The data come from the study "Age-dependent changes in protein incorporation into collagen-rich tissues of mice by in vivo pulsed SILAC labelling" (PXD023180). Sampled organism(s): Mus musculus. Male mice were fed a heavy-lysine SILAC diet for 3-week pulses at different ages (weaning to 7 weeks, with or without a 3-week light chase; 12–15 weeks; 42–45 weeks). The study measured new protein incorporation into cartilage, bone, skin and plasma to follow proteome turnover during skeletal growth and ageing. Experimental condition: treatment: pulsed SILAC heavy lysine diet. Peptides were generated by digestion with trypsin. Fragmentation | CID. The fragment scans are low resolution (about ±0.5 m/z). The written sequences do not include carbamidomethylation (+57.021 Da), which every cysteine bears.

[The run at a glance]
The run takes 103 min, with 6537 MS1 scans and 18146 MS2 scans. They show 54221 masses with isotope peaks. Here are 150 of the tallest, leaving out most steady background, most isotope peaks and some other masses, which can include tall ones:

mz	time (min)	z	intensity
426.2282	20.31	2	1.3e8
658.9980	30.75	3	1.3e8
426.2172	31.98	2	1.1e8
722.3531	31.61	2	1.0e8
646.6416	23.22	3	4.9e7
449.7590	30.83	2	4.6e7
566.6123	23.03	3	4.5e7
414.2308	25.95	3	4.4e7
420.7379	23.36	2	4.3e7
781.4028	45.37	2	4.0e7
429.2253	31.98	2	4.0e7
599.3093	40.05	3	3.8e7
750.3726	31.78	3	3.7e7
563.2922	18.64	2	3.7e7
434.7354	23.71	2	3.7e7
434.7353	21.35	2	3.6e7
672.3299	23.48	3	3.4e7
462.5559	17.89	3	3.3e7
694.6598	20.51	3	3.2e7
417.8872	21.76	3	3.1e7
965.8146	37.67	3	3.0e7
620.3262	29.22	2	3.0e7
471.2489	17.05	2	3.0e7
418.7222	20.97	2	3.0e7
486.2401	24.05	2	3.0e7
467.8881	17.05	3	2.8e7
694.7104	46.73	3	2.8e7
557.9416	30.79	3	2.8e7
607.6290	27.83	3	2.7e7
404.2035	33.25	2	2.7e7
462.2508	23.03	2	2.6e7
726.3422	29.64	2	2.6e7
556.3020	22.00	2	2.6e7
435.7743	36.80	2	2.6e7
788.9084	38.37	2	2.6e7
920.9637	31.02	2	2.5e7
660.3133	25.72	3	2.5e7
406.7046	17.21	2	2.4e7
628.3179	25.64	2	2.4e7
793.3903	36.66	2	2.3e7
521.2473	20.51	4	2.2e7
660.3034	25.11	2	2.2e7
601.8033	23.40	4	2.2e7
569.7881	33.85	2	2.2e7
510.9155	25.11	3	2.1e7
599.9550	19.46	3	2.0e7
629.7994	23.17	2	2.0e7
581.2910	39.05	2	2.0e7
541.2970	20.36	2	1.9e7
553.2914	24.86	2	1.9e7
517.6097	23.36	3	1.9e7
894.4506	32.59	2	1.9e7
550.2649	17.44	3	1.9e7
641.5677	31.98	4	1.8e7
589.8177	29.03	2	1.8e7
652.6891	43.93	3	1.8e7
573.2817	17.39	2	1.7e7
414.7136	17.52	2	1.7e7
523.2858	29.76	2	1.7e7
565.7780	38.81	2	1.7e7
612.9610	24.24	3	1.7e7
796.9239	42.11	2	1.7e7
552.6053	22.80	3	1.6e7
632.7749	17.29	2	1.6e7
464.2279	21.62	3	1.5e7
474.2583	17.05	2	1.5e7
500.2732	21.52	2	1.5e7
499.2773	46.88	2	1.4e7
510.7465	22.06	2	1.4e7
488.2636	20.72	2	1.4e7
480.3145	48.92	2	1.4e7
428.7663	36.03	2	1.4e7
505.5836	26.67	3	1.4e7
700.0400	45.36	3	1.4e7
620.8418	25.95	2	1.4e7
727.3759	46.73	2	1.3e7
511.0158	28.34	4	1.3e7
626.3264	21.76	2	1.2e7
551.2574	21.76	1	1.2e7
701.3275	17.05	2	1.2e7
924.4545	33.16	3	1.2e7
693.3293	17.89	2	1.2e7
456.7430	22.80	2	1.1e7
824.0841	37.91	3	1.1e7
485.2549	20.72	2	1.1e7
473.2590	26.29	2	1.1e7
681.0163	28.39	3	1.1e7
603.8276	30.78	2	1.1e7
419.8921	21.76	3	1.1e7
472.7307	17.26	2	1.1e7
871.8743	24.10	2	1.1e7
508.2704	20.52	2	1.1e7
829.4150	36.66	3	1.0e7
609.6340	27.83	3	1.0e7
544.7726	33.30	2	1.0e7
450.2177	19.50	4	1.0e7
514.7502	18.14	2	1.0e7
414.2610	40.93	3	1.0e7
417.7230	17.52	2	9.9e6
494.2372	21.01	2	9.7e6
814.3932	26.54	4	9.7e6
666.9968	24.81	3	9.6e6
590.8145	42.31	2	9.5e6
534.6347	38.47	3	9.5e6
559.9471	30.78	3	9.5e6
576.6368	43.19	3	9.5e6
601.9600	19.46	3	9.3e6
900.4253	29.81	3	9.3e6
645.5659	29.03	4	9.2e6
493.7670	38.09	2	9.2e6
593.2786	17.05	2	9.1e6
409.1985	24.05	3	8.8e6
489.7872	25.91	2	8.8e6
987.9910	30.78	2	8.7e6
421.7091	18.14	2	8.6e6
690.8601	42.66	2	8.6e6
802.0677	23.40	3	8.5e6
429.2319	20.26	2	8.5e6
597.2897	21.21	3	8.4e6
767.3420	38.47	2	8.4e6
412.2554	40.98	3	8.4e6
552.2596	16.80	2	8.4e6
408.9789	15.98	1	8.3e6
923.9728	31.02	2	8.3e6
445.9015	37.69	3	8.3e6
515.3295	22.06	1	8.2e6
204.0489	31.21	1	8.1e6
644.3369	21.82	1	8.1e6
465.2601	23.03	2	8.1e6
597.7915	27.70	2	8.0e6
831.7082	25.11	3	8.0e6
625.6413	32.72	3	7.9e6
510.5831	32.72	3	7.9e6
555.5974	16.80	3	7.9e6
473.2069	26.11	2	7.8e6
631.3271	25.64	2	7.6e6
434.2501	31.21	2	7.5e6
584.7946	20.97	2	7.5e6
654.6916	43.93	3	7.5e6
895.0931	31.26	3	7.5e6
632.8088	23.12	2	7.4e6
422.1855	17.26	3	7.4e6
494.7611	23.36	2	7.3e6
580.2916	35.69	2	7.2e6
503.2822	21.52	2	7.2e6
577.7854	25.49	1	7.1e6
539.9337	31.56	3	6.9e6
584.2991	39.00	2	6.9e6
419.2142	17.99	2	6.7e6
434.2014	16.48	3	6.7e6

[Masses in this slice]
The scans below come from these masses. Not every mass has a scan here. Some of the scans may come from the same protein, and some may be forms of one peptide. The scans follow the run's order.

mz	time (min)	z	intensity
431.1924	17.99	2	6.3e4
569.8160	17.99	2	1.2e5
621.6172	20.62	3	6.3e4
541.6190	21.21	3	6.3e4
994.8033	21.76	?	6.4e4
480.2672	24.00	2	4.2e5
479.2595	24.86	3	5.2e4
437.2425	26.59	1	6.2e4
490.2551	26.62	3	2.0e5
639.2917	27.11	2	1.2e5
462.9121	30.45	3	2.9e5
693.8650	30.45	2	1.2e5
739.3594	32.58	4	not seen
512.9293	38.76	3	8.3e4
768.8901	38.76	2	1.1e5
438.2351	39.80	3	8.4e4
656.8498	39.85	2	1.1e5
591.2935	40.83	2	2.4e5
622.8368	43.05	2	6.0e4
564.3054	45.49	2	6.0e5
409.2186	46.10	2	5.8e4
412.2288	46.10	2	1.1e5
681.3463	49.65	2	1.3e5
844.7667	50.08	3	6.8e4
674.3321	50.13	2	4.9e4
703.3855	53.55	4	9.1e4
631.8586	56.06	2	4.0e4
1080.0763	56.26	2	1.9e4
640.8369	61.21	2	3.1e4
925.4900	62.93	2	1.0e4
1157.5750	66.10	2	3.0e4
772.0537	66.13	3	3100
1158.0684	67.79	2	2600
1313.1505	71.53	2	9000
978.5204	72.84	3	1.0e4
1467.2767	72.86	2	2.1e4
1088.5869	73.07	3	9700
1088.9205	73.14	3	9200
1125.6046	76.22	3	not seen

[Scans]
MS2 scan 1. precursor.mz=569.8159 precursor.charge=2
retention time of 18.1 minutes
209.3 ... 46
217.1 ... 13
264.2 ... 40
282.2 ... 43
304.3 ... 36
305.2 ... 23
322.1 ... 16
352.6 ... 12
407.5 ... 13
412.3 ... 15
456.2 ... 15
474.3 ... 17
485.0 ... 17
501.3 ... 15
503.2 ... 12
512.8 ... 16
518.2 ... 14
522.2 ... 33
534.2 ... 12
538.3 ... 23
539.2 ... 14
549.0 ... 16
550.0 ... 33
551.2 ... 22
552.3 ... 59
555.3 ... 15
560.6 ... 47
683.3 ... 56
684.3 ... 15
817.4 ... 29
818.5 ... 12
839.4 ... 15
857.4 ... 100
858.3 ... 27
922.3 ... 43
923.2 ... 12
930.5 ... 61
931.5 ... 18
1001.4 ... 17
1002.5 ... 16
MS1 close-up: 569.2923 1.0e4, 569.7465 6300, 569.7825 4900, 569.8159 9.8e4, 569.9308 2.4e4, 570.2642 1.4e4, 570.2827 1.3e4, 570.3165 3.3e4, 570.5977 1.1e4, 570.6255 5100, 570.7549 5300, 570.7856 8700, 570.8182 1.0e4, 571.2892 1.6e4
Top hit: HALK(+6.02)GAGTDEK(+6.02)
Probability correct: 99%
Close rivals: none
Source protein: Annexin A5 (Anxa5, P48036)
Explained peaks: 209.3 = b2, 282.2 = y2, 304.3 = b3-H2O, 322.1 = b3, 456.2 = b4, 501.3 = y10++, 538.3 = y5-NH3, 555.3 = y5, 560.6 = parent-H2O++, 683.3 = y7, 684.3 = y7 isotope, 817.4 = y8, 818.5 = y8 isotope, 839.4 = b9-H2O, 857.4 = b9, 858.3 = b9 isotope, 930.5 = y9, 931.5 = y9 isotope, 1001.4 = y10

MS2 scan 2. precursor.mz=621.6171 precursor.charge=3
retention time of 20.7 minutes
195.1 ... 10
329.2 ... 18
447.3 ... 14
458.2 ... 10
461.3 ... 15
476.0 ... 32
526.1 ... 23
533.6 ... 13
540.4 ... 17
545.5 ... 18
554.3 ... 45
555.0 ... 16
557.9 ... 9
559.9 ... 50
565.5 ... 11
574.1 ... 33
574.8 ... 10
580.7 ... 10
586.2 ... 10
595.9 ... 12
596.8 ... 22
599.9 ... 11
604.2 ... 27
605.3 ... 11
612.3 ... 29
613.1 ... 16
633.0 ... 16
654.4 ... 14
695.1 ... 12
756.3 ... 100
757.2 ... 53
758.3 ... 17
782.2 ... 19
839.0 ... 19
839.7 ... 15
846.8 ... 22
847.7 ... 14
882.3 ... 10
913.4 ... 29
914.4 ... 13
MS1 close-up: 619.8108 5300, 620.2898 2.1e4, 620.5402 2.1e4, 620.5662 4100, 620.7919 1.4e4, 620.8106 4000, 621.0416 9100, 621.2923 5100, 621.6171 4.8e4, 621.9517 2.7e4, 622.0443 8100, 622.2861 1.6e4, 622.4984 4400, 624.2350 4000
Top hit: GEP(+15.99)GVRGEDGHP(+15.99)GQEGPR
Probability correct: 75%
Close rivals: none
Source protein: Collagen alpha-1(VII) chain (Col7a1, Q63870), if the peptide is right
Explained peaks: 329.2 = y3, 447.3 = y8++, 458.2 = y4, 476.0 = y9++, 533.6 = y10++, 545.5 = b11-H2O++, 554.3 = b11++, 559.9 = y16+++, 586.2 = y5, 612.3 = b6, 756.3 = y7, 757.2 = y7 isotope, 782.2 = y15++, 839.0 = y16++, 913.4 = b9, 914.4 = b9 isotope

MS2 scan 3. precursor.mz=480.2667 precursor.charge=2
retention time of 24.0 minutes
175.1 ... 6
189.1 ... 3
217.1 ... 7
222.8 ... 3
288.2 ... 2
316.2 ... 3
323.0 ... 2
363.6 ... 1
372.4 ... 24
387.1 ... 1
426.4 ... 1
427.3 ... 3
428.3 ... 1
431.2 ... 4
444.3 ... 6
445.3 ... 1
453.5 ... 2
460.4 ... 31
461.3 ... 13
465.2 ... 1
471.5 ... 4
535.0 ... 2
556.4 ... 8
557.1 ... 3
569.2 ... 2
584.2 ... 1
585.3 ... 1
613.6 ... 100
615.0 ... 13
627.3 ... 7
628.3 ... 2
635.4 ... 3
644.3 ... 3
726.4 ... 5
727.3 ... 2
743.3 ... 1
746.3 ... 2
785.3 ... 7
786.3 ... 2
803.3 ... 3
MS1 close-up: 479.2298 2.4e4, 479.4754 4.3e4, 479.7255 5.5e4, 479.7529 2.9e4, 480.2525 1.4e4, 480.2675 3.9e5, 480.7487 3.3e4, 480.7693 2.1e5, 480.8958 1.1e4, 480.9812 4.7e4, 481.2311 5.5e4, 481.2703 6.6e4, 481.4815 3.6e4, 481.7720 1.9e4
Top hit: SEVAELRR
Probability correct: 98%
Close rivals: none
Source protein: Keratin, type I cytoskeletal 16 (Krt16, Q9Z2K1) (or a close relative)
Explained peaks: 175.1 = y1, 189.1 = a2, 217.1 = b2, 316.2 = b3, 372.4 = y6++, 427.3 = y3-NH3, 444.3 = y3, 445.3 = y3 isotope, 556.4 = y4-NH3, 627.3 = y5-NH3, 628.3 = y5-NH3 isotope, 644.3 = y5, 726.4 = y6-NH3, 727.3 = y6-NH3 isotope, 785.3 = b7, 786.3 = b7 isotope

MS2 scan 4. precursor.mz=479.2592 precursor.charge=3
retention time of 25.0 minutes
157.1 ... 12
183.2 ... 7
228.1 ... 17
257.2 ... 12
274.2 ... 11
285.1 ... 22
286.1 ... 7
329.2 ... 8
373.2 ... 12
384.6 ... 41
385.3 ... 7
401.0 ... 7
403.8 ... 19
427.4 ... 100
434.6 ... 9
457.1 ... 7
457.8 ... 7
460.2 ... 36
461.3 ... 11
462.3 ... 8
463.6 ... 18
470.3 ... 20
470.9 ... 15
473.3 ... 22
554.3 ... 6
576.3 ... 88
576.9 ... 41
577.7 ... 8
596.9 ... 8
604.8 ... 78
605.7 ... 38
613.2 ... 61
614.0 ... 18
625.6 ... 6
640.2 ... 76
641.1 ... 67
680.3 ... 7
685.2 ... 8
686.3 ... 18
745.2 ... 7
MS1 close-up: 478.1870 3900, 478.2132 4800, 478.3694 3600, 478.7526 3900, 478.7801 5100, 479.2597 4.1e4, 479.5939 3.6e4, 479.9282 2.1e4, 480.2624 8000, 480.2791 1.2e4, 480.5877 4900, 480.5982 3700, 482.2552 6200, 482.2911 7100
Top hit: GVAGPEGKP(+15.99)GLQGPR
Probability correct: 60%
Close rivals: none
Source protein: Collagen alpha-1(VII) chain (Col7a1, Q63870), if the peptide is right
Explained peaks: 157.1 = b2, 228.1 = b3, 257.2 = a4, 285.1 = b4, 329.2 = y3, 384.6 = y11+++, 403.8 = y12+++, 427.4 = y13+++, 434.6 = y8++, 457.1 = y4, 460.2 = y14+++, 463.6 = y9++, 473.3 = parent-H2O+++, 554.3 = b12++, 576.3 = y11++, 604.8 = y12++, 640.2 = y13++

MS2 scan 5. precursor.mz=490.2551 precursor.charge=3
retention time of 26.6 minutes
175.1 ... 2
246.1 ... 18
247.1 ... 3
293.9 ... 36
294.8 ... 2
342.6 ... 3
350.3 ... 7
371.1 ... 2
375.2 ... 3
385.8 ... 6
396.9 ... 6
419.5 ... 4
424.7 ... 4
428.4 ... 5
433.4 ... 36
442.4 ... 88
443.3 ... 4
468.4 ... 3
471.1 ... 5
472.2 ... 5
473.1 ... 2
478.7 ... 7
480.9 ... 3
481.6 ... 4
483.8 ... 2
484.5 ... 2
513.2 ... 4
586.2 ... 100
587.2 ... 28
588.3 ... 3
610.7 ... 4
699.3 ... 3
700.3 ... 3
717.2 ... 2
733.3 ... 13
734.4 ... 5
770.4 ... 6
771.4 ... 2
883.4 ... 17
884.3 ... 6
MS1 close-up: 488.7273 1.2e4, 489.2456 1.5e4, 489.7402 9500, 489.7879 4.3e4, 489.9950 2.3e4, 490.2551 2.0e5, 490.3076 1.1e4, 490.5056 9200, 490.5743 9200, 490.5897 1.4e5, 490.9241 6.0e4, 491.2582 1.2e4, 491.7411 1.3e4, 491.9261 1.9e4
Top hit: GLRGEP(+15.99)GSLPNAER
Probability correct: 40%
Close rivals: none
Source protein: Collagen alpha-1(VII) chain (Col7a1, Q63870), if the peptide is right
Explained peaks: 175.1 = y1, 293.9 = y5++, 350.3 = y6++, 375.2 = y3, 385.8 = b8++, 433.4 = y12+++ or b9-H2O++, 442.4 = b9++, 478.7 = y9++, 513.2 = b5, 586.2 = y5, 587.2 = y5 isotope, 699.3 = y6, 770.4 = b8, 771.4 = b8 isotope, 883.4 = b9, 884.3 = b9 isotope

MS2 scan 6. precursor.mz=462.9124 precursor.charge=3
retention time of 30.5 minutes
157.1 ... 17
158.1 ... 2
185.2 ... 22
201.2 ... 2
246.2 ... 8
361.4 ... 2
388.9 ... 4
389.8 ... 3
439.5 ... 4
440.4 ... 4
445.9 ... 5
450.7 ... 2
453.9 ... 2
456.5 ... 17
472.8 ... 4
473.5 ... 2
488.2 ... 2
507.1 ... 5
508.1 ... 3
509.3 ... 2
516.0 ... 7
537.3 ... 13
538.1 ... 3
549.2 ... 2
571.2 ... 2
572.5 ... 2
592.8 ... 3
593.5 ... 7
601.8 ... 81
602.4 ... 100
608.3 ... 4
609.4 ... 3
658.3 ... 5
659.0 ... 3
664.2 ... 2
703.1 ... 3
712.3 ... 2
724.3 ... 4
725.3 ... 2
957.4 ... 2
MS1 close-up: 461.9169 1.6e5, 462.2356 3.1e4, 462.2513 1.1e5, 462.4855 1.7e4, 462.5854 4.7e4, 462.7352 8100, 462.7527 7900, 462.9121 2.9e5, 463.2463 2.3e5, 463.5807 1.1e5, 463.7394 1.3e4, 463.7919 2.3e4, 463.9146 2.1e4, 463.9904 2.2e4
Top hit: ALEEANRDLEVK
Probability correct: 99%
Close rivals: none
Source protein: Keratin, type I cytoskeletal 16 (Krt16, Q9Z2K1) (or a close relative)
Explained peaks: 157.1 = a2, 185.2 = b2, 246.2 = y2, 472.8 = y8++, 488.2 = y4, 537.3 = y9++, 571.2 = b10++, 601.8 = y10++, 658.3 = y11++

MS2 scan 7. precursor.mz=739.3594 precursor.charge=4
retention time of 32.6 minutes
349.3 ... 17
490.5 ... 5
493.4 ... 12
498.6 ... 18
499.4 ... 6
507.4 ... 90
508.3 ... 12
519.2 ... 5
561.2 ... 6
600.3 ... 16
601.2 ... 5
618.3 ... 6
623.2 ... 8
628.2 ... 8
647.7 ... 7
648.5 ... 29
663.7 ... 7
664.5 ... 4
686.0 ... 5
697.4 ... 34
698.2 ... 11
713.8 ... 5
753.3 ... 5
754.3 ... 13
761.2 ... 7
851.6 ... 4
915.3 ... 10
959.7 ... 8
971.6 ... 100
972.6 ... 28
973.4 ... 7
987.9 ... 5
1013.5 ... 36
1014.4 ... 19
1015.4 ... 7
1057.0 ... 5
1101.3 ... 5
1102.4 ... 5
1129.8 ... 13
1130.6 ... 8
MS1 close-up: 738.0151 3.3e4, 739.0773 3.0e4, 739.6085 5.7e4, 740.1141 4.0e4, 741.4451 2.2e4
Top hit: GHP(+15.99)GPVGPQGLP(+15.99)GAAGHP(+15.99)GVEGPEGPP(+15.99)GPTGR
Probability correct: 40%
Close rivals: none
Source protein: Collagen alpha-1(VII) chain (Col7a1, Q63870), if the peptide is right
Explained peaks: 349.3 = y7++ or b8-H2O++, 507.4 = b11++ or b17+++, 561.2 = b6, 600.3 = y6, 601.2 = y6 isotope, 618.3 = b7, 697.4 = y7, 698.2 = y7 isotope, 754.3 = y8, 959.7 = b21++, 971.6 = y21++, 987.9 = b22++, 1013.5 = b11, 1014.4 = b11 isotope, 1101.3 = b24++, 1129.8 = b25++

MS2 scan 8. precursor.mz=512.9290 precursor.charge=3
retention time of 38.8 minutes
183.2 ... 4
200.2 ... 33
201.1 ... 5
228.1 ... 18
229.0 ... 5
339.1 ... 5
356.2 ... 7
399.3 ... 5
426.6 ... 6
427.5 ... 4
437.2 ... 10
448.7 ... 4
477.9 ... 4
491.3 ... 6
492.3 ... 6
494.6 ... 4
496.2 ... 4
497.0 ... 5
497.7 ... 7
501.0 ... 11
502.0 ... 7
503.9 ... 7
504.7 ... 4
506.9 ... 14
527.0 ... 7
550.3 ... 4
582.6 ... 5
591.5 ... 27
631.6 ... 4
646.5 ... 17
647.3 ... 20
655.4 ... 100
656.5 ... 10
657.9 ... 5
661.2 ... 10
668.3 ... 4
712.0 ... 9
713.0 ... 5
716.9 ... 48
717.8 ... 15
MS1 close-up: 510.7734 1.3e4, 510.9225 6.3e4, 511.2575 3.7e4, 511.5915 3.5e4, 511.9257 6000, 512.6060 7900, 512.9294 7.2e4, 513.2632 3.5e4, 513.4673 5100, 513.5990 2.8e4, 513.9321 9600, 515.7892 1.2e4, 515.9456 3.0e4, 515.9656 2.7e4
Top hit: NLQEAEEWYK(+6.02)SK(+6.02)
Probability correct: 99%
Close rivals: none
Source protein: Vimentin (Vim, P20152) (or a close relative)
Explained peaks: 200.2 = a2, 228.1 = b2, 339.1 = b3-NH3, 437.2 = y10+++, 491.3 = y7++, 501.0 = b8++, 506.9 = parent-H2O+++, 527.0 = y8++, 591.5 = y9++, 646.5 = y10-H2O++, 655.4 = y10++, 712.0 = y11++

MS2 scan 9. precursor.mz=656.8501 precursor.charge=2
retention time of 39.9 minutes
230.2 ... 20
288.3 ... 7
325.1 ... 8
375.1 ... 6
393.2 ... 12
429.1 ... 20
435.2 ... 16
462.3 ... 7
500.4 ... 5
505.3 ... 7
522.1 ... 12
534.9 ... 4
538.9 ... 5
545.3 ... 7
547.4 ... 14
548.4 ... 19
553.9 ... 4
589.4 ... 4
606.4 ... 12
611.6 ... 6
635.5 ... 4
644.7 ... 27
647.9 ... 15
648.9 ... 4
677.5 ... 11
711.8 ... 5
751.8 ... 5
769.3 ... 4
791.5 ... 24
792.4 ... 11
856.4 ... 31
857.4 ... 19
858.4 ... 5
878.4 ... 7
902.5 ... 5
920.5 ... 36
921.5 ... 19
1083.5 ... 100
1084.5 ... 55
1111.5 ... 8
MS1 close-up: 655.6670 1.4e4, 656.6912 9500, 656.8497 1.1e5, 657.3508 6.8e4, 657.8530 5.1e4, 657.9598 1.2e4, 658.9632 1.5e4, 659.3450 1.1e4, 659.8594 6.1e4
Top hit: TKYENELFLR
Probability correct: 99%
Close rivals: none
Source protein: Keratin, type I cytoskeletal 16 (Krt16, Q9Z2K1) (or a close relative)
Explained peaks: 230.2 = b2, 288.3 = y2, 393.2 = b3, 435.2 = y3, 505.3 = b4-NH3, 522.1 = b4, 548.4 = y4, 606.4 = y9++, 647.9 = parent-H2O++, 677.5 = y5, 791.5 = y6, 792.4 = y6 isotope, 878.4 = b7, 902.5 = y7-H2O, 920.5 = y7, 921.5 = y7 isotope, 1083.5 = y8, 1084.5 = y8 isotope

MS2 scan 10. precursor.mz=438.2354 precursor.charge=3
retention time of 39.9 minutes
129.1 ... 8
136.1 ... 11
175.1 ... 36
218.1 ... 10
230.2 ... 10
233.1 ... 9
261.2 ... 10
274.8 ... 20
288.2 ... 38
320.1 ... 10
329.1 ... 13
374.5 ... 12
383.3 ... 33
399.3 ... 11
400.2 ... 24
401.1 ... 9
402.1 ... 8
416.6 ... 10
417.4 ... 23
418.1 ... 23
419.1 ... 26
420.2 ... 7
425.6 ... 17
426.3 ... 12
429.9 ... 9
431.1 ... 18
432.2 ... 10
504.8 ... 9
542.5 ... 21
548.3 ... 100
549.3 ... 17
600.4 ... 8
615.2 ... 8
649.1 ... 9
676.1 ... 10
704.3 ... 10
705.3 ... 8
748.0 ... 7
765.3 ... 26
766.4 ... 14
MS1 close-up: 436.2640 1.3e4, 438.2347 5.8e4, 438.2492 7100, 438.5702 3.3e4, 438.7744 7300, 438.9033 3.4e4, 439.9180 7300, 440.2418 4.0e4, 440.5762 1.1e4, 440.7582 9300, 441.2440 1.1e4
Same neutral mass as scan 9, at another charge and at about the same time. Recurring here: scan 9's b2, y2 and y4.
Top hit: TKYENELFLR
Probability correct: 99%
Close rivals: none
Source protein: Keratin, type I cytoskeletal 16 (Krt16, Q9Z2K1) (or a close relative)
Explained peaks: 136.1 = Y immonium, 175.1 = y1, 218.1 = y3++, 230.2 = b2, 274.8 = y4++, 288.2 = y2, 383.3 = b6++, 542.5 = y8++, 548.3 = y4, 549.3 = y4 isotope, 765.3 = b6, 766.4 = b6 isotope

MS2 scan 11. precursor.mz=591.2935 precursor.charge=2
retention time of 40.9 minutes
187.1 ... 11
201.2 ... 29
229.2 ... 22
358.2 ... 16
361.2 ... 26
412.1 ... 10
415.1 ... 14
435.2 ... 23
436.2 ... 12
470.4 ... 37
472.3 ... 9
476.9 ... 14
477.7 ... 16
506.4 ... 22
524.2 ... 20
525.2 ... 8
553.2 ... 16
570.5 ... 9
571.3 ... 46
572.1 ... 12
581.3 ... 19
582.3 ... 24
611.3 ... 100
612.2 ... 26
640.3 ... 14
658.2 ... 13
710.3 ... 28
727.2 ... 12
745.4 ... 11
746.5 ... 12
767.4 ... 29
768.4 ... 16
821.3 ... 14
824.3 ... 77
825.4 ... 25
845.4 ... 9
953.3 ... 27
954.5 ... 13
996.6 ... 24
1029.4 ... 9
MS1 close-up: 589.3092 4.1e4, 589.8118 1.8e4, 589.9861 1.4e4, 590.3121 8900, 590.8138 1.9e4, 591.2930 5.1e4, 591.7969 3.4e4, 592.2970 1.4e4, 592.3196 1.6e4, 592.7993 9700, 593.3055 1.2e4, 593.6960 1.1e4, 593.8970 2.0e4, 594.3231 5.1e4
Top hit: DLEGGVSYSVR
Probability correct: 99%
Close rivals: none
Source protein: Collagen alpha-1(VII) chain (Col7a1, Q63870)
Explained peaks: 201.2 = a2, 229.2 = b2, 358.2 = b3, 361.2 = y3, 415.1 = b4, 472.3 = b5, 524.2 = y4, 525.2 = y4 isotope, 553.2 = b6-H2O, 571.3 = b6, 572.1 = b6 isotope, 582.3 = parent-H2O++, 611.3 = y5, 612.2 = y5 isotope, 640.3 = b7-H2O, 658.2 = b7, 710.3 = y6, 767.4 = y7, 768.4 = y7 isotope, 821.3 = b8, 824.3 = y8, 825.4 = y8 isotope, 953.3 = y9, 954.5 = y9 isotope

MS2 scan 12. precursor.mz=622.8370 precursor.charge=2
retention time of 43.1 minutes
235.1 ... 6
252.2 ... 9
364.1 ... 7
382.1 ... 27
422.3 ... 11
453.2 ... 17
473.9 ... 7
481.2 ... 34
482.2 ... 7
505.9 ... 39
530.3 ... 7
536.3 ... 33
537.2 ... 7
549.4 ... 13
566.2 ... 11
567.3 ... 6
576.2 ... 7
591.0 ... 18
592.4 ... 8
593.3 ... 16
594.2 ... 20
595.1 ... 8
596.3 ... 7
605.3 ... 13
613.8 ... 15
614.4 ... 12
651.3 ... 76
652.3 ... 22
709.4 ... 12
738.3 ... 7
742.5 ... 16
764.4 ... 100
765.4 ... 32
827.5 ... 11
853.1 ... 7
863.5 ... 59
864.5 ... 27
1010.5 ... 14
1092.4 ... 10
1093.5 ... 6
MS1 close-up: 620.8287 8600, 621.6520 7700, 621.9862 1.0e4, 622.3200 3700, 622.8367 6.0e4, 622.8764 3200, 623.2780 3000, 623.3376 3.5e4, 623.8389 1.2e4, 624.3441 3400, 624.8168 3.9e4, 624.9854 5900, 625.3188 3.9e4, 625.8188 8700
Top hit: FSM(+15.99)VIDNGIVK(+6.02)
Probability correct: 99%
Close rivals: none
Source protein: Peroxiredoxin-5, mitochondrial (Prdx5, P99029)
Explained peaks: 252.2 = y2, 364.1 = b3-H2O, 382.1 = b3, 422.3 = y4, 453.2 = a4, 481.2 = b4, 482.2 = b4 isotope, 505.9 = y9++, 536.3 = y5, 537.2 = y5 isotope, 549.4 = y10++, 576.2 = b5-H2O, 594.2 = b5, 595.1 = b5 isotope, 613.8 = parent-H2O++, 651.3 = y6, 652.3 = y6 isotope, 709.4 = b6, 764.4 = y7, 765.4 = y7 isotope, 863.5 = y8, 864.5 = y8 isotope, 1010.5 = y9, 1092.4 = b10, 1093.5 = b10 isotope

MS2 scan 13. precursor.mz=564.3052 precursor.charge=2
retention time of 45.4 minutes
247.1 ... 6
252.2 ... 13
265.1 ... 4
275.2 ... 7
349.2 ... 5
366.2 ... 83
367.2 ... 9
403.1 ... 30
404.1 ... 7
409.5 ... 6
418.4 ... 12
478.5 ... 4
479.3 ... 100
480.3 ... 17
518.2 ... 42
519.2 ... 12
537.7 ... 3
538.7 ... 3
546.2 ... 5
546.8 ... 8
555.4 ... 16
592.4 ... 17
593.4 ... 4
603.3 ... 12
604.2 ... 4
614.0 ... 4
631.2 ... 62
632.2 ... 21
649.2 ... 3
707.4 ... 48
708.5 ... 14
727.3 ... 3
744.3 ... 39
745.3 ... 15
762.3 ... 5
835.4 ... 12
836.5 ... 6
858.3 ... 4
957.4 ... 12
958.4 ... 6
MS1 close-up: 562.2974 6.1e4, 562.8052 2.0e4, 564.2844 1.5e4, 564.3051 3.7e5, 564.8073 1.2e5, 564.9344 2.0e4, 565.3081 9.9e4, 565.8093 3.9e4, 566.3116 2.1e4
Top hit: EYQDLLNVK(+6.02)
Probability correct: 99%
Close rivals: none
Source protein: Vimentin (Vim, P20152) (or a close relative)
Explained peaks: 252.2 = y2, 265.1 = a2, 275.2 = b2-H2O, 349.2 = y3-NH3, 366.2 = y3, 367.2 = y3 isotope, 403.1 = b3-H2O, 418.4 = y7++, 479.3 = y4, 480.3 = y4 isotope, 518.2 = b4-H2O, 519.2 = b4-H2O isotope, 555.4 = parent-H2O++, 592.4 = y5, 593.4 = y5 isotope, 631.2 = b5-H2O, 649.2 = b5, 707.4 = y6, 708.5 = y6 isotope, 744.3 = b6-H2O, 762.3 = b6, 835.4 = y7, 836.5 = y7 isotope, 858.3 = b7-H2O, 957.4 = b8-H2O

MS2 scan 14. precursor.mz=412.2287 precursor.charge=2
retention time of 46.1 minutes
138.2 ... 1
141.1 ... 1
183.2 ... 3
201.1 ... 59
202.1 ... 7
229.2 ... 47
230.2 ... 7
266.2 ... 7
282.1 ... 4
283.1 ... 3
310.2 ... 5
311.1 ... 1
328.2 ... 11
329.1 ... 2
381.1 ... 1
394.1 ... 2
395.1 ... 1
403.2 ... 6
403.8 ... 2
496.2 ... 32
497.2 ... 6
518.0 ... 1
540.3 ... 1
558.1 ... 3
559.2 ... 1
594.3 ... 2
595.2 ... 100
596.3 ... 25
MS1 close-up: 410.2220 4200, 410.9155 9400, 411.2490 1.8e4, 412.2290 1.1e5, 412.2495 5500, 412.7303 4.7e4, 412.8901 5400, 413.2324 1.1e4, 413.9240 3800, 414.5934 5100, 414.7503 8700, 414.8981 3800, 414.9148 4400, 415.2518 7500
Top hit: DLVDDLK(+6.02)
Probability correct: 99%
Close rivals: none
Source protein: Annexin A5 (Anxa5, P48036)
Explained peaks: 201.1 = a2, 229.2 = b2, 266.2 = y2, 310.2 = b3-H2O, 328.2 = b3, 403.2 = parent-H2O++, 496.2 = y4, 497.2 = y4 isotope, 558.1 = b5, 559.2 = b5 isotope, 595.2 = y5, 596.3 = y5 isotope

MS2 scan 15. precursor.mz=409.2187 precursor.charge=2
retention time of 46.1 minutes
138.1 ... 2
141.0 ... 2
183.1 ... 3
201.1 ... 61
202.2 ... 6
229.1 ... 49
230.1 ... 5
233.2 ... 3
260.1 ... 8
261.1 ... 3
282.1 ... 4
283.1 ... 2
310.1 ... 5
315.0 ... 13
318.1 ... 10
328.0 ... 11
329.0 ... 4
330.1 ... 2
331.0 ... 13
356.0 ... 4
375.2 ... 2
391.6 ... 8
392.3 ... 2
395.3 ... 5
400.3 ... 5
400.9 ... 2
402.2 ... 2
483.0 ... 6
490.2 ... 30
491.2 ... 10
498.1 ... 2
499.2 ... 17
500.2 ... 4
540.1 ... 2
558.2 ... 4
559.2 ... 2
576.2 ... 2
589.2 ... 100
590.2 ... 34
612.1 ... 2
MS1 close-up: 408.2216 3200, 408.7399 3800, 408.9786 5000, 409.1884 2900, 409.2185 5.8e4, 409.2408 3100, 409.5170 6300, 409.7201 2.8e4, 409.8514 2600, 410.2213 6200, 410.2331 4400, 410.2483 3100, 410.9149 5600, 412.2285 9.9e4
Compared with scan 14, the neutral mass is about 6.02 Da lighter. Shared peaks include scan 14's b2, b3 and b5. Shifted by that mass: scan 14's y2 to 260.1, y4 to 490.2, y5 to 589.2.
Top hit: DLVDDLK
Probability correct: 90%
Close rivals: none
Source protein: Annexin A5 (Anxa5, P48036)
Explained peaks: 201.1 = a2, 229.1 = b2, 260.1 = y2, 310.1 = b3-H2O, 328.0 = b3, 400.3 = parent-H2O++, 490.2 = y4, 491.2 = y4 isotope, 558.2 = b5, 559.2 = b5 isotope, 589.2 = y5, 590.2 = y5 isotope

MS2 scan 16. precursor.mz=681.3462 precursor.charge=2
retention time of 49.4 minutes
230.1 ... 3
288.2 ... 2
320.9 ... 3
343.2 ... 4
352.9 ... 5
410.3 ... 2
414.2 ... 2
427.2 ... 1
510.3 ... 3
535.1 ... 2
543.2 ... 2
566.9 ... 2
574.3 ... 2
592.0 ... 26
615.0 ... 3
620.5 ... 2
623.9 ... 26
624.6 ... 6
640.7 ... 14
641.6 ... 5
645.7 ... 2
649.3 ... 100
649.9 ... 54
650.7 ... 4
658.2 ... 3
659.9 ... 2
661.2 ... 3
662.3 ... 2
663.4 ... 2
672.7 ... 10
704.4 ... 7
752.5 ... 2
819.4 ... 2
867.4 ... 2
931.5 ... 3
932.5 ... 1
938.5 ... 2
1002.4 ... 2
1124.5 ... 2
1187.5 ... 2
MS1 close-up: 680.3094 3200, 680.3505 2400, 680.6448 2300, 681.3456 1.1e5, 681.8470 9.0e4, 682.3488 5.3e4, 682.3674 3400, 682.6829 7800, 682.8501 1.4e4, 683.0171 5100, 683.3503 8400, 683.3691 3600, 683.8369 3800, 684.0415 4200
Top hit: DNLAEDIM(+15.99)RLR
Probability correct: 99%
Close rivals: none
Source protein: Vimentin (Vim, P20152)
Explained peaks: 230.1 = b2, 288.2 = y2, 343.2 = b3, 352.9 = y5++, 414.2 = b4, 510.3 = y8++, 543.2 = b5, 615.0 = y10-H2O++, 623.9 = y10++, 658.2 = b6, 704.4 = y5, 931.5 = y7-NH3, 932.5 = y7-NH3 isotope, 1002.4 = y8-NH3, 1187.5 = b10

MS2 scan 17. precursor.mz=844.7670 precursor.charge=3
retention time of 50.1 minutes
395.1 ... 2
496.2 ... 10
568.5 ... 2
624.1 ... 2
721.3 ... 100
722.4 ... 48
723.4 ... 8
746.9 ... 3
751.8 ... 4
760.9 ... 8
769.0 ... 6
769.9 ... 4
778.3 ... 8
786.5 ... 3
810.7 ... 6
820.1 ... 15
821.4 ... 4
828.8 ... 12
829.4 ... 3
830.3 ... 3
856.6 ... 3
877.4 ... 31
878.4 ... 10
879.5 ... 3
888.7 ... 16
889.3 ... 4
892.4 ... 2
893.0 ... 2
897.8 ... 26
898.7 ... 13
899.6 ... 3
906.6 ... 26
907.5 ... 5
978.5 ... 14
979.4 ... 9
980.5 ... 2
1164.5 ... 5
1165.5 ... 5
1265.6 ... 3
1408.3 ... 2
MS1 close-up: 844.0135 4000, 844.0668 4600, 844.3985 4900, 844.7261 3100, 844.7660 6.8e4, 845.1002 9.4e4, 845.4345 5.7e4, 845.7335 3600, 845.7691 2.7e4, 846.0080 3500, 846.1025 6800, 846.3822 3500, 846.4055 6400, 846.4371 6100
Top hit: VHLTQAGSSSVSITWTGVPGATGYR
Probability correct: 90%
Close rivals: none
Source protein: Collagen alpha-1(VII) chain (Col7a1, Q63870)
Explained peaks: 395.1 = y3, 496.2 = y4, 721.3 = y7, 722.4 = y7 isotope, 769.0 = b15-H2O++, 778.3 = b15++, 828.8 = b16++, 877.4 = y9, 878.4 = y9 isotope, 897.8 = b18-H2O++ or b18-NH3++, 906.6 = b18++, 978.5 = y10, 979.4 = y10 isotope, 1164.5 = y11, 1265.6 = y12

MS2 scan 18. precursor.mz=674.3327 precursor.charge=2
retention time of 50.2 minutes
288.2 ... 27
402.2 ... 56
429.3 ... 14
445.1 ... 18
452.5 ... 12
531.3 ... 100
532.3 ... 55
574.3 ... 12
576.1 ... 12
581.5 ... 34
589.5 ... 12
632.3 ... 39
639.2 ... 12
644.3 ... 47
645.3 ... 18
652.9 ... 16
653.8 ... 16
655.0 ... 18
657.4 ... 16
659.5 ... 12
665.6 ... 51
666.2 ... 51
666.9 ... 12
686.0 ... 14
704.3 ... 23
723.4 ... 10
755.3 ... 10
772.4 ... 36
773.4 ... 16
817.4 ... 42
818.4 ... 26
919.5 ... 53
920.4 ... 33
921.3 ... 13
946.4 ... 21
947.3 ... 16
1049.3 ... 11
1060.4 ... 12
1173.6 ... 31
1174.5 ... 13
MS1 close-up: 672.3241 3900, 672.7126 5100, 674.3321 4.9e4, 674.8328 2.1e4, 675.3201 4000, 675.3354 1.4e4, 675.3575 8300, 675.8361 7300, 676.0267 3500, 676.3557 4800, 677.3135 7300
Top hit: ADLEM(+15.99)QIENLR
Probability correct: 99%
Close rivals: none
Source protein: Keratin, type I cytoskeletal 16 (Krt16, Q9Z2K1) (or a close relative)
Explained peaks: 288.2 = y2, 402.2 = y3, 429.3 = b4, 531.3 = y4, 576.1 = b5, 581.5 = y9++, 644.3 = y5, 645.3 = y5 isotope, 665.6 = parent-H2O++, 666.2 = parent-NH3++, 704.3 = b6, 755.3 = y6-NH3, 772.4 = y6, 773.4 = y6 isotope, 817.4 = b7, 818.4 = b7 isotope, 919.5 = y7, 920.4 = y7 isotope, 946.4 = b8, 947.3 = b8 isotope, 1060.4 = b9, 1173.6 = b10, 1174.5 = b10 isotope

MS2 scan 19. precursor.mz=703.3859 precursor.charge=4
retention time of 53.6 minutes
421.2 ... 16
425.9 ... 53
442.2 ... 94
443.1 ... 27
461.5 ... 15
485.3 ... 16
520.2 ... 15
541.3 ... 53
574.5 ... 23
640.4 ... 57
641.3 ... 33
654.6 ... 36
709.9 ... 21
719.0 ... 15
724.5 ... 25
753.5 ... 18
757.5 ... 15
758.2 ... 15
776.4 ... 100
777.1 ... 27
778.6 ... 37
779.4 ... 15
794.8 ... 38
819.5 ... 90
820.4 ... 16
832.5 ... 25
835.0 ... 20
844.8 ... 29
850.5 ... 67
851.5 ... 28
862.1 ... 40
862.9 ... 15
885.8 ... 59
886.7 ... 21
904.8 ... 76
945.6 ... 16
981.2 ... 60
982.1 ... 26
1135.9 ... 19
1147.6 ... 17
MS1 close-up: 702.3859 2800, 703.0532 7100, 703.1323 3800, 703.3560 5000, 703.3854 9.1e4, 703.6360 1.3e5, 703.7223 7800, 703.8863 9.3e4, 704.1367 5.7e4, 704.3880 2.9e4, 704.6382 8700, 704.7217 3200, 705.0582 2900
Top hit: VGAQEGDASILTIHRDPEAPLVVPGLR
Probability correct: 99%
Close rivals: none
Source protein: Collagen alpha-1(VII) chain (Col7a1, Q63870)
Explained peaks: 425.9 = y8++, 442.2 = y4, 443.1 = y4 isotope, 461.5 = y9++, 485.3 = b5, 541.3 = y5, 574.5 = y11++, 640.4 = y6, 654.6 = b19+++, 709.9 = y13++, 724.5 = b21+++, 753.5 = y7, 757.5 = b22+++ or y21+++, 776.4 = y22+++, 778.6 = y14++, 819.5 = y23+++, 832.5 = b16++ or y8-H2O, 835.0 = y15++, 850.5 = y8, 851.5 = y8 isotope, 862.1 = y24+++, 885.8 = y16++ or y25+++, 904.8 = y26+++, 945.6 = b18++, 981.2 = b19++, 1135.9 = b22++, 1147.6 = y11

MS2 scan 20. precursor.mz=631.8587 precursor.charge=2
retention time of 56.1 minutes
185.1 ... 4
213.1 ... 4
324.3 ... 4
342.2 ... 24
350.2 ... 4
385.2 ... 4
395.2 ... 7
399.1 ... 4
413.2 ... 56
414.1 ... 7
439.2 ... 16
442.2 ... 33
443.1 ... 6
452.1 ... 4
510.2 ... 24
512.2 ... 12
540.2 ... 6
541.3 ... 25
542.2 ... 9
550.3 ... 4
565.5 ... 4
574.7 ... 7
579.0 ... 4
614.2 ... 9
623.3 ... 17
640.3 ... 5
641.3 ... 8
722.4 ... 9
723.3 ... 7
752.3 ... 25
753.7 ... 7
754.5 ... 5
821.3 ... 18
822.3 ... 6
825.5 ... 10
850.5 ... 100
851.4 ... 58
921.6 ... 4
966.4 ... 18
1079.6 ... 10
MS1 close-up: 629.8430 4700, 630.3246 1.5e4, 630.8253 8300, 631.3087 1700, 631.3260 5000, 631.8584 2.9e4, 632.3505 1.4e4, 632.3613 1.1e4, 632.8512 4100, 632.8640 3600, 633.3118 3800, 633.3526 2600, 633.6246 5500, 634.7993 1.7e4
Compared with scan 19, this peptide measures about 1547.81 Da lighter. Shared peaks include scan 19's y4, y5, y6 and y8.
Top hit: DPEAPLVVPGLR
Probability correct: 99%
Close rivals: none
Source protein: Collagen alpha-1(VII) chain (Col7a1, Q63870)
Explained peaks: 185.1 = a2, 213.1 = b2, 342.2 = b3, 385.2 = a4, 395.2 = b4-H2O, 413.2 = b4, 414.1 = b4 isotope, 442.2 = y4, 443.1 = y4 isotope, 510.2 = b5, 541.3 = y5, 542.2 = y5 isotope, 565.5 = y11-H2O++, 640.3 = y6, 722.4 = b7, 821.3 = b8, 822.3 = b8 isotope, 850.5 = y8, 851.4 = y8 isotope, 921.6 = y9

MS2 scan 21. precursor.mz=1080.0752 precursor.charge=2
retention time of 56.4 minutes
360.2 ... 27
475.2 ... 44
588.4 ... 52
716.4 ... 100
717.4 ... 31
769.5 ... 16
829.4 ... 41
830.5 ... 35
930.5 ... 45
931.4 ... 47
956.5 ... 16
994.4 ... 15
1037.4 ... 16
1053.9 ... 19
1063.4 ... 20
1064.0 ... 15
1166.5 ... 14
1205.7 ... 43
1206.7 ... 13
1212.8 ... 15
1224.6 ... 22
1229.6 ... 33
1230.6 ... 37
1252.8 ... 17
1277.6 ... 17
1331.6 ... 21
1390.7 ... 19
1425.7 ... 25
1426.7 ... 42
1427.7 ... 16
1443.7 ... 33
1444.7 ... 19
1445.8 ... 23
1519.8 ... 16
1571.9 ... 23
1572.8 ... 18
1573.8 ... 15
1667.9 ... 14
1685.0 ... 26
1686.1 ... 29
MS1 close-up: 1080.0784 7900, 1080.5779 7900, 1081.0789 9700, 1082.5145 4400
Top hit: IIIATQENAQFTLQIDNAR
Probability correct: 99%
Close rivals: none
Source protein: Keratin, type I cytoskeletal 16 (Krt16, Q9Z2K1) (or a close relative)
Explained peaks: 360.2 = y3, 475.2 = y4, 588.4 = y5, 716.4 = y6, 717.4 = y6 isotope, 769.5 = b7, 829.4 = y7, 930.5 = y8, 1205.7 = y10, 1206.7 = y10 isotope, 1229.6 = b11, 1390.7 = y12, 1425.7 = b13-H2O, 1426.7 = b13-NH3, 1427.7 = b13-NH3 isotope, 1443.7 = b13, 1444.7 = b13 isotope, 1519.8 = y13, 1571.9 = b14, 1572.8 = b14 isotope, 1667.9 = b15-NH3, 1685.0 = b15, 1686.1 = b15 isotope

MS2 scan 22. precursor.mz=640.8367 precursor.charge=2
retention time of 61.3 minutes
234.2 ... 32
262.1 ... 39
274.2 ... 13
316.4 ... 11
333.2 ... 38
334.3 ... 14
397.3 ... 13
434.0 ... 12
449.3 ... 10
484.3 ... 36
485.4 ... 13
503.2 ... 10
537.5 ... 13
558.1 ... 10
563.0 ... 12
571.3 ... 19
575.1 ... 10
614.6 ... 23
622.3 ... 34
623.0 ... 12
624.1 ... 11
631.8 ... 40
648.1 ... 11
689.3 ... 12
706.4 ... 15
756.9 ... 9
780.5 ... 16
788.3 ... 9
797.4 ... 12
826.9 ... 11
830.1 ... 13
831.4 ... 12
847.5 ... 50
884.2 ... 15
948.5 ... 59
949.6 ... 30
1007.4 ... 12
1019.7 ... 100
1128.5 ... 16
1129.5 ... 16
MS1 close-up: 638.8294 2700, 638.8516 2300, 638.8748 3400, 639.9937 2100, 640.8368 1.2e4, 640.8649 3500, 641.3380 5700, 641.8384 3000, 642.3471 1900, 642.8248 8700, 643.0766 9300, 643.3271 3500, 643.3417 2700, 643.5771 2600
Top hit: NFATSLYSMIK(+6.02)
Probability correct: 99%
Close rivals: none
Source protein: Annexin A5 (Anxa5, P48036)
Explained peaks: 234.2 = a2, 262.1 = b2, 333.2 = b3, 397.3 = y3, 484.3 = y4, 485.4 = y4 isotope, 503.2 = b5-H2O, 631.8 = parent-H2O++, 797.4 = b7, 847.5 = y7, 948.5 = y8, 949.6 = y8 isotope, 1019.7 = y9, 1128.5 = b10

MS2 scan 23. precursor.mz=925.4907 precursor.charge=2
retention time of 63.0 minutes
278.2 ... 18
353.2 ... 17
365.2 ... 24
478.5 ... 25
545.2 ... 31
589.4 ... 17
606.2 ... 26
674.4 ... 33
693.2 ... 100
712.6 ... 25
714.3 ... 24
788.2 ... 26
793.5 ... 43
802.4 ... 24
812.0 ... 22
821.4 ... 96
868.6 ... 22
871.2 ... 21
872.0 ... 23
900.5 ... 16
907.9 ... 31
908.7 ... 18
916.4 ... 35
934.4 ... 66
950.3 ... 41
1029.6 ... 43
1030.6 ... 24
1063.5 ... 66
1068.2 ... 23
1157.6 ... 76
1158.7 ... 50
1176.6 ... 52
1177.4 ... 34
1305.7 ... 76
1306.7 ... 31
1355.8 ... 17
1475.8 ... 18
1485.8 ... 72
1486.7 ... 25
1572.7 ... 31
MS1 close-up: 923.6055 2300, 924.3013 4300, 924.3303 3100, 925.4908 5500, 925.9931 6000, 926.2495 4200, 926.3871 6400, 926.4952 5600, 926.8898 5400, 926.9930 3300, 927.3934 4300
Top hit: VFQGLEIELQSQLSMK
Probability correct: 99%
Close rivals: none
Source protein: Keratin, type I cytoskeletal 16 (Krt16, Q9Z2K1) (or a close relative)
Explained peaks: 278.2 = y2, 365.2 = y3, 545.2 = b5, 606.2 = y5, 674.4 = b6, 693.2 = y6, 802.4 = y14++, 821.4 = y7, 934.4 = y8, 1029.6 = b9, 1030.6 = b9 isotope, 1063.5 = y9, 1157.6 = b10, 1158.7 = b10 isotope, 1176.6 = y10, 1177.4 = y10 isotope, 1305.7 = y11, 1306.7 = y11 isotope, 1355.8 = b12-NH3, 1475.8 = y13, 1485.8 = b13, 1486.7 = b13 isotope, 1572.7 = b14

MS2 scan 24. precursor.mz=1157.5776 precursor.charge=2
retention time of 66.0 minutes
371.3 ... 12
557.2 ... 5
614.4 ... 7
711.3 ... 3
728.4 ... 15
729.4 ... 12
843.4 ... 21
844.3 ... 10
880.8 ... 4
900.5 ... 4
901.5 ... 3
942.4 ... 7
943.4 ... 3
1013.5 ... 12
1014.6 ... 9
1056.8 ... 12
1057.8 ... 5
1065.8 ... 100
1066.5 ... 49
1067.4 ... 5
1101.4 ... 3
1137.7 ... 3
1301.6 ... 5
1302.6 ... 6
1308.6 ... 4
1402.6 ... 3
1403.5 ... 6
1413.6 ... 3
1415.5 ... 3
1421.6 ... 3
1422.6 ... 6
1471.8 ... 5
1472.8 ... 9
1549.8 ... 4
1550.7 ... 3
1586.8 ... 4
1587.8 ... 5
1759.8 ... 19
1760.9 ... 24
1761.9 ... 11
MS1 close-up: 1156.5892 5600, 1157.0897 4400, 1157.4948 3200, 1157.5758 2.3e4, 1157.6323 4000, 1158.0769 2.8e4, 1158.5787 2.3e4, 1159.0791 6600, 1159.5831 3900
Top hit: LAPGTDPIQNFFAVDNGPGLDR
Probability correct: 99%
Close rivals: none
Source protein: Collagen alpha-1(VII) chain (Col7a1, Q63870)
Explained peaks: 557.2 = y5, 614.4 = y6, 728.4 = y7, 843.4 = y8, 844.3 = y8 isotope, 942.4 = y9, 943.4 = y9 isotope, 1013.5 = y10, 1014.6 = y10 isotope, 1065.8 = y20++, 1137.7 = b11-NH3, 1301.6 = b12, 1421.6 = y13, 1471.8 = b14, 1549.8 = y14, 1550.7 = y14 isotope, 1586.8 = b15, 1587.8 = b15 isotope, 1759.8 = y16, 1760.9 = y16 isotope

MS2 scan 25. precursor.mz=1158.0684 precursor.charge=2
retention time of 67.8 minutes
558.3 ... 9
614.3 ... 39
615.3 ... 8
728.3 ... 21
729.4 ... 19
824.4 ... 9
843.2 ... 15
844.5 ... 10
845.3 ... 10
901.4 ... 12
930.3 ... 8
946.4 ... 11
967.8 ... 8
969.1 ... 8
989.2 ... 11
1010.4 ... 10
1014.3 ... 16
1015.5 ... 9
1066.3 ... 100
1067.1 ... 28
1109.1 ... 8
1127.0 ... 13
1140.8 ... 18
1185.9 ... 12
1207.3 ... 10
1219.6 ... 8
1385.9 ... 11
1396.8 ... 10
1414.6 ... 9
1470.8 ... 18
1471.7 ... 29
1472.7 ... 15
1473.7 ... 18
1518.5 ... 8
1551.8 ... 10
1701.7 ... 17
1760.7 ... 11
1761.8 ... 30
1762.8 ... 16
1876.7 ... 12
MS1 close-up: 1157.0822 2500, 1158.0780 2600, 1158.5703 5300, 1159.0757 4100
Relative to scan 24, this peptide measures about 0.98 Da heavier. Recurring here: scan 24's b14, y6 and y20++.
Top hit: LAPGTDPIQNFFAVDN(+0.98)GPGLDR
Probability correct: 65%
Close rivals: none
Source protein: Collagen alpha-1(VII) chain (Col7a1, Q63870), if the peptide is right
Explained peaks: 614.3 = y6, 615.3 = y6 isotope, 989.2 = y18++ or b10-H2O, 1014.3 = y10, 1015.5 = y10 isotope, 1066.3 = y20++, 1471.7 = b14, 1472.7 = b14 isotope, 1701.7 = b16, 1760.7 = y16

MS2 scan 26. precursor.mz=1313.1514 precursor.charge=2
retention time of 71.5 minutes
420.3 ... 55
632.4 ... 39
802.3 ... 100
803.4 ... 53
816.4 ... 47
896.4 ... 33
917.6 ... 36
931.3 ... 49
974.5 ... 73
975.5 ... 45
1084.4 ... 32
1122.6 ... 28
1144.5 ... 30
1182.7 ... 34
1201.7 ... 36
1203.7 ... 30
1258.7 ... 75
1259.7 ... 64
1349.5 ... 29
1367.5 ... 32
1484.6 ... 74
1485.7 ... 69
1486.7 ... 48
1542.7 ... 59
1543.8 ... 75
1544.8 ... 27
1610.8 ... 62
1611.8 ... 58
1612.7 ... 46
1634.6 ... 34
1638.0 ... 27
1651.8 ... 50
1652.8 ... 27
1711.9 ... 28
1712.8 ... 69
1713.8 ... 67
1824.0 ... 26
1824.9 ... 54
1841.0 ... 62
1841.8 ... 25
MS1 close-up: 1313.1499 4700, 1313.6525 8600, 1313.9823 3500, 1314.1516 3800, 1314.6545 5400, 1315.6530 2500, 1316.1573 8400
Top hit: FDGFGGGFGAGLGGGLGGGIGDGLLVGSEK
Probability correct: 90%
Close rivals: none
Source protein: Keratin, type I cytoskeletal 16 (Krt16, Q9Z2K1) (or a close relative)
Explained peaks: 420.3 = y4, 632.4 = y6, 802.3 = y8, 803.4 = y8 isotope, 917.6 = y9, 974.5 = y10, 975.5 = y10 isotope, 1122.6 = b13-H2O, 1144.5 = y12, 1201.7 = y13, 1258.7 = y14, 1259.7 = y14 isotope, 1349.5 = b16-H2O, 1367.5 = b16, 1542.7 = y18, 1638.0 = y19-H2O, 1651.8 = b20, 1652.8 = b20 isotope, 1712.8 = y20, 1713.8 = y20 isotope, 1824.0 = b22 or y22-NH3, 1841.0 = y22

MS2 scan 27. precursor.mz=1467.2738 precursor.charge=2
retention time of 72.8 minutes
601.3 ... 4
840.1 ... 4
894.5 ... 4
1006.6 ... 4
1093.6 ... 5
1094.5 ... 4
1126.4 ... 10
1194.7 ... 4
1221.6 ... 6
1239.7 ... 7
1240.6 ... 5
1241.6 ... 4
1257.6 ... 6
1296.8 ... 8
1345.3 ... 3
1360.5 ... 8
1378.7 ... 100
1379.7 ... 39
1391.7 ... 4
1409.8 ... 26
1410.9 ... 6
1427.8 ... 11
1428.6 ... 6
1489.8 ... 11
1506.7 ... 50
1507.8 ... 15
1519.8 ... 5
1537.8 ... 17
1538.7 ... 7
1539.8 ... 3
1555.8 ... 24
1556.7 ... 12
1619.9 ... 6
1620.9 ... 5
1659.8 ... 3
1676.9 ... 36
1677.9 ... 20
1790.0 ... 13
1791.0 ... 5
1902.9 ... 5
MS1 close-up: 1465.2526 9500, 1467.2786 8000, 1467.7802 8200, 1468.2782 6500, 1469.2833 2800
Top hit: TLTPDSTVTDILGLQPSTSYQVAVSALR
Probability correct: 90%
Close rivals: none
Source protein: Collagen alpha-1(VII) chain (Col7a1, Q63870)
Explained peaks: 1006.6 = y9, 1093.6 = y10, 1094.5 = y10 isotope, 1126.4 = b11-H2O, 1194.7 = y11, 1239.7 = b12-H2O, 1240.6 = b12-H2O isotope, 1257.6 = b12, 1360.5 = y26++, 1378.7 = y13, 1379.7 = y13 isotope, 1409.8 = b14-H2O, 1410.9 = b14-H2O isotope, 1427.8 = b14, 1428.6 = b14 isotope, 1489.8 = y14-NH3, 1506.7 = y14, 1507.8 = y14 isotope, 1537.8 = b15-H2O, 1555.8 = b15, 1556.7 = b15 isotope, 1619.9 = y15, 1620.9 = y15 isotope, 1659.8 = y16-NH3, 1676.9 = y16, 1677.9 = y16 isotope, 1790.0 = y17, 1791.0 = y17 isotope, 1902.9 = y18

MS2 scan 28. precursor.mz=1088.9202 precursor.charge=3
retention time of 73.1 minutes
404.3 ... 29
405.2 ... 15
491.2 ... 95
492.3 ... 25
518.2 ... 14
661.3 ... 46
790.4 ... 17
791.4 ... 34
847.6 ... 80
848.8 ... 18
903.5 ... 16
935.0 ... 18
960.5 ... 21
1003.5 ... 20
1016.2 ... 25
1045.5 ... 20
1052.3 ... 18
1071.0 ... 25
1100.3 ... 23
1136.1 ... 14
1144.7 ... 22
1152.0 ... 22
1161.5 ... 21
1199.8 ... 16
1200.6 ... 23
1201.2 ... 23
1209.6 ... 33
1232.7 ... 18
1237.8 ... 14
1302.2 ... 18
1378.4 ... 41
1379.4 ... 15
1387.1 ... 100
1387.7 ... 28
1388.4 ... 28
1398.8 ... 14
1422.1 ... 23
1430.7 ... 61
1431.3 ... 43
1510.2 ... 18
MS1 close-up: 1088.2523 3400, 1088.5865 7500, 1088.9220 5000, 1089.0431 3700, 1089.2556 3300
Top hit: LQGLRPLTDYQVTVVALYANSIGEAVSGTAR with an M+2 precursor
Probability correct: 55%
Close rivals: LQGLRPLTDYQ(+0.98)VTVVALYANSIGEAVSGTAR with an M+1 precursor (confidence 15%); LQ(+0.98)GLRPLTDYQVTVVALYANSIGEAVSGTAR with an M+1 precursor (confidence 15%)
Source protein: Collagen alpha-1(VII) chain (Col7a1, Q63870)
Explained peaks for the first candidate: 404.3 = y4, 491.2 = y5, 492.3 = y5 isotope, 661.3 = y7, 790.4 = y8, 847.6 = y9, 935.0 = b17++, 960.5 = y10, 1016.2 = b18++, 1144.7 = y12-NH3, 1152.0 = b21++, 1161.5 = y12, 1199.8 = b22-H2O++, 1232.7 = y13, 1387.1 = b26++, 1430.7 = b27++

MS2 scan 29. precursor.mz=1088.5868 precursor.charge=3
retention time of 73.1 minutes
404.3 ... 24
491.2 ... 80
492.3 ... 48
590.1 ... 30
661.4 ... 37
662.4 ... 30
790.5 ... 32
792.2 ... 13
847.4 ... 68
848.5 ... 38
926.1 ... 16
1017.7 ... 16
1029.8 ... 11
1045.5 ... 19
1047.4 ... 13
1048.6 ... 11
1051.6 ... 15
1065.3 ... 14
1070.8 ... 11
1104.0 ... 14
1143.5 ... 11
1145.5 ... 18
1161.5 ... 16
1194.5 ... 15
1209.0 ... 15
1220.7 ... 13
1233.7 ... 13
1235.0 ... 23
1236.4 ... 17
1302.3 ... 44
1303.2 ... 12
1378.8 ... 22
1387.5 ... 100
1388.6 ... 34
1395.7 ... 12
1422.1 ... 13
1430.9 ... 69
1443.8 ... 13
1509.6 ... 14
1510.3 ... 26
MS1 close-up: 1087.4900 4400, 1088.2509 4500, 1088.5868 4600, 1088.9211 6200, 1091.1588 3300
Top hit: LQGLRPLTDYQVTVVALYANSIGEAVSGTAR with an M+1 precursor
Probability correct: 85%
Close rivals: none
Source protein: Collagen alpha-1(VII) chain (Col7a1, Q63870)
Explained peaks: 404.3 = y4, 491.2 = y5, 590.1 = y6, 661.4 = y7, 790.5 = y8 or y16++, 847.4 = y9, 848.5 = y9 isotope, 1047.4 = y11, 1051.6 = b19++, 1161.5 = y12, 1209.0 = b22++, 1395.7 = y14, 1509.6 = b29++

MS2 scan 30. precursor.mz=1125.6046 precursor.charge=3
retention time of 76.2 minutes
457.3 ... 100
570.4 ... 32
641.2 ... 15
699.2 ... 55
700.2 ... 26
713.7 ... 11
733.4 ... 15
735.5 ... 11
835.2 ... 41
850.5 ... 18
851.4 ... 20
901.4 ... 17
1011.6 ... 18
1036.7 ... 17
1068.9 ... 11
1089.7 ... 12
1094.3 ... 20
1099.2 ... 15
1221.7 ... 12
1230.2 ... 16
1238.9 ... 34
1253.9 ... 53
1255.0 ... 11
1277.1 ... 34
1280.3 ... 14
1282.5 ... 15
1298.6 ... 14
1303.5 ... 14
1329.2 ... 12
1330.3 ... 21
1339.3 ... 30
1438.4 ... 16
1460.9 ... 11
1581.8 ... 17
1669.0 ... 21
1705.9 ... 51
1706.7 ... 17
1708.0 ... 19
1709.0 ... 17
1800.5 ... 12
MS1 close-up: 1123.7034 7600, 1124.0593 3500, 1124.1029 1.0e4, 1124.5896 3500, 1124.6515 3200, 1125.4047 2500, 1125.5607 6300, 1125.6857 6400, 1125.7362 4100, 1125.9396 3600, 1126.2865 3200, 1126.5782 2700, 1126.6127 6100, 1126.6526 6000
Top hit: EVATPATVVPTGLEQLVSPVM(+15.99)NLQAIELPGQR with an M+1 precursor
Probability correct: 60%
Close rivals: EVATPATVVPTGLEQLVSP(+15.99)VMNLQAIELPGQR with an M+1 precursor (confidence 20%); EVATPATVVPTGLEQ(+0.98)LVSPVM(+15.99)NLQAIELPGQR (confidence 10%)
Source protein: Collagen alpha-1(VII) chain (Col7a1, Q63870)
Explained peaks for the first candidate: 457.3 = y4, 570.4 = y5, 699.2 = y6, 700.2 = y6 isotope, 835.2 = y15++, 850.5 = b9-H2O, 1011.6 = y9, 1068.9 = b21++, 1221.7 = y11-NH3, 1238.9 = y11, 1253.9 = y23++, 1303.5 = y24++, 1581.8 = y14, 1669.0 = y15, 1705.9 = b17, 1706.7 = b17 isotope

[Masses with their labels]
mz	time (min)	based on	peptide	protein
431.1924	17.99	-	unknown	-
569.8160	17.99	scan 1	HALK(+6.02)GAGTDEK(+6.02)	Anxa5
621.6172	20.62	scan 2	GEP(+15.99)GVRGEDGHP(+15.99)GQEGPR (uncertain)	Col7a1, if the peptide is right
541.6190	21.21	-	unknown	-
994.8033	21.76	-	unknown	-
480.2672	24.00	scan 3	SEVAELRR	Krt16 (or a close relative)
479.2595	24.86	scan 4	GVAGPEGKP(+15.99)GLQGPR (uncertain)	Col7a1, if the peptide is right
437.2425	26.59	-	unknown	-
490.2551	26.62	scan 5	GLRGEP(+15.99)GSLPNAER (only a guess)	Col7a1, if the peptide is right
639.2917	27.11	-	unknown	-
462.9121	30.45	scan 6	ALEEANRDLEVK	Krt16 (or a close relative)
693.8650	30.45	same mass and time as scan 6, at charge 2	ALEEANRDLEVK	Krt16 (or a close relative)
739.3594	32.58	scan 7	GHP(+15.99)GPVGPQGLP(+15.99)GAAGHP(+15.99)GVEGPEGPP(+15.99)GPTGR (only a guess)	Col7a1, if the peptide is right
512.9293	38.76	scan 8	NLQEAEEWYK(+6.02)SK(+6.02)	Vim (or a close relative)
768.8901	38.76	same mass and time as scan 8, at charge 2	NLQEAEEWYK(+6.02)SK(+6.02)	Vim (or a close relative)
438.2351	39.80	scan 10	TKYENELFLR	Krt16 (or a close relative)
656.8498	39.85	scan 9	TKYENELFLR	Krt16 (or a close relative)
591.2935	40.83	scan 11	DLEGGVSYSVR	Col7a1
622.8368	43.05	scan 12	FSM(+15.99)VIDNGIVK(+6.02)	Prdx5
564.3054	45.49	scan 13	EYQDLLNVK(+6.02)	Vim (or a close relative)
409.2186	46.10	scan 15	DLVDDLK	Anxa5
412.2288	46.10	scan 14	DLVDDLK(+6.02)	Anxa5
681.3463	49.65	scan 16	DNLAEDIM(+15.99)RLR	Vim
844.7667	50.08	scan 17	VHLTQAGSSSVSITWTGVPGATGYR	Col7a1
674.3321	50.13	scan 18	ADLEM(+15.99)QIENLR	Krt16 (or a close relative)
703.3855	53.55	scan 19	VGAQEGDASILTIHRDPEAPLVVPGLR	Col7a1
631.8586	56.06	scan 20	DPEAPLVVPGLR	Col7a1
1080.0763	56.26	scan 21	IIIATQENAQFTLQIDNAR	Krt16 (or a close relative)
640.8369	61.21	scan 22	NFATSLYSMIK(+6.02)	Anxa5
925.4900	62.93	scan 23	VFQGLEIELQSQLSMK	Krt16 (or a close relative)
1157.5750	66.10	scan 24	LAPGTDPIQNFFAVDNGPGLDR	Col7a1
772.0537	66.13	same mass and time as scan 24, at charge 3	LAPGTDPIQNFFAVDNGPGLDR	Col7a1
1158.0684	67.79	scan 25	LAPGTDPIQNFFAVDN(+0.98)GPGLDR (uncertain)	Col7a1, if the peptide is right
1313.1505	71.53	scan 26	FDGFGGGFGAGLGGGLGGGIGDGLLVGSEK	Krt16 (or a close relative)
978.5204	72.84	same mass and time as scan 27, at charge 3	TLTPDSTVTDILGLQPSTSYQVAVSALR	Col7a1
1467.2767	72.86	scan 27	TLTPDSTVTDILGLQPSTSYQVAVSALR	Col7a1
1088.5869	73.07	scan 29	LQGLRPLTDYQVTVVALYANSIGEAVSGTAR with an M+1 precursor	Col7a1
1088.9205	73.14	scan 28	LQGLRPLTDYQVTVVALYANSIGEAVSGTAR with an M+2 precursor (uncertain)	Col7a1
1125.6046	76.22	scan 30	EVATPATVVPTGLEQLVSPVM(+15.99)NLQAIELPGQR with an M+1 precursor (modification uncertain)	Col7a1

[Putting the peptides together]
- Scans 1, 14, 15 and 22: 3 peptides of Annexin A5 (Anxa5, P48036). These scans cover residues 62-68, 96-106 and 289-299 of its 319 residues.
- Scans 3, 6, 9, 10, 18, 21, 23 and 26: 7 peptides of Keratin, type I cytoskeletal 16 (Krt16, Q9Z2K1). These scans cover residues 85-114, 133-144, 174-192, 200-209, 231-241 and 327-350 of its 469 residues.
- Scans 8, 13 and 16: 3 peptides of Vimentin (Vim, P20152). These scans cover residues 176-186, 283-294 and 382-390 of its 466 residues. 2 of the peptides could also come from a close relative.
- Scans 11, 17, 19, 20, 24, 27, 28, 29 and 30: 8 peptides of Collagen alpha-1(VII) chain (Col7a1, Q63870). These scans cover residues 295-325, 493-524, 580-606, 643-670, 693-717, 834-844 and 1204-1225 of its 2944 residues. Scans 2, 4, 5, 7 and 25 may belong here too.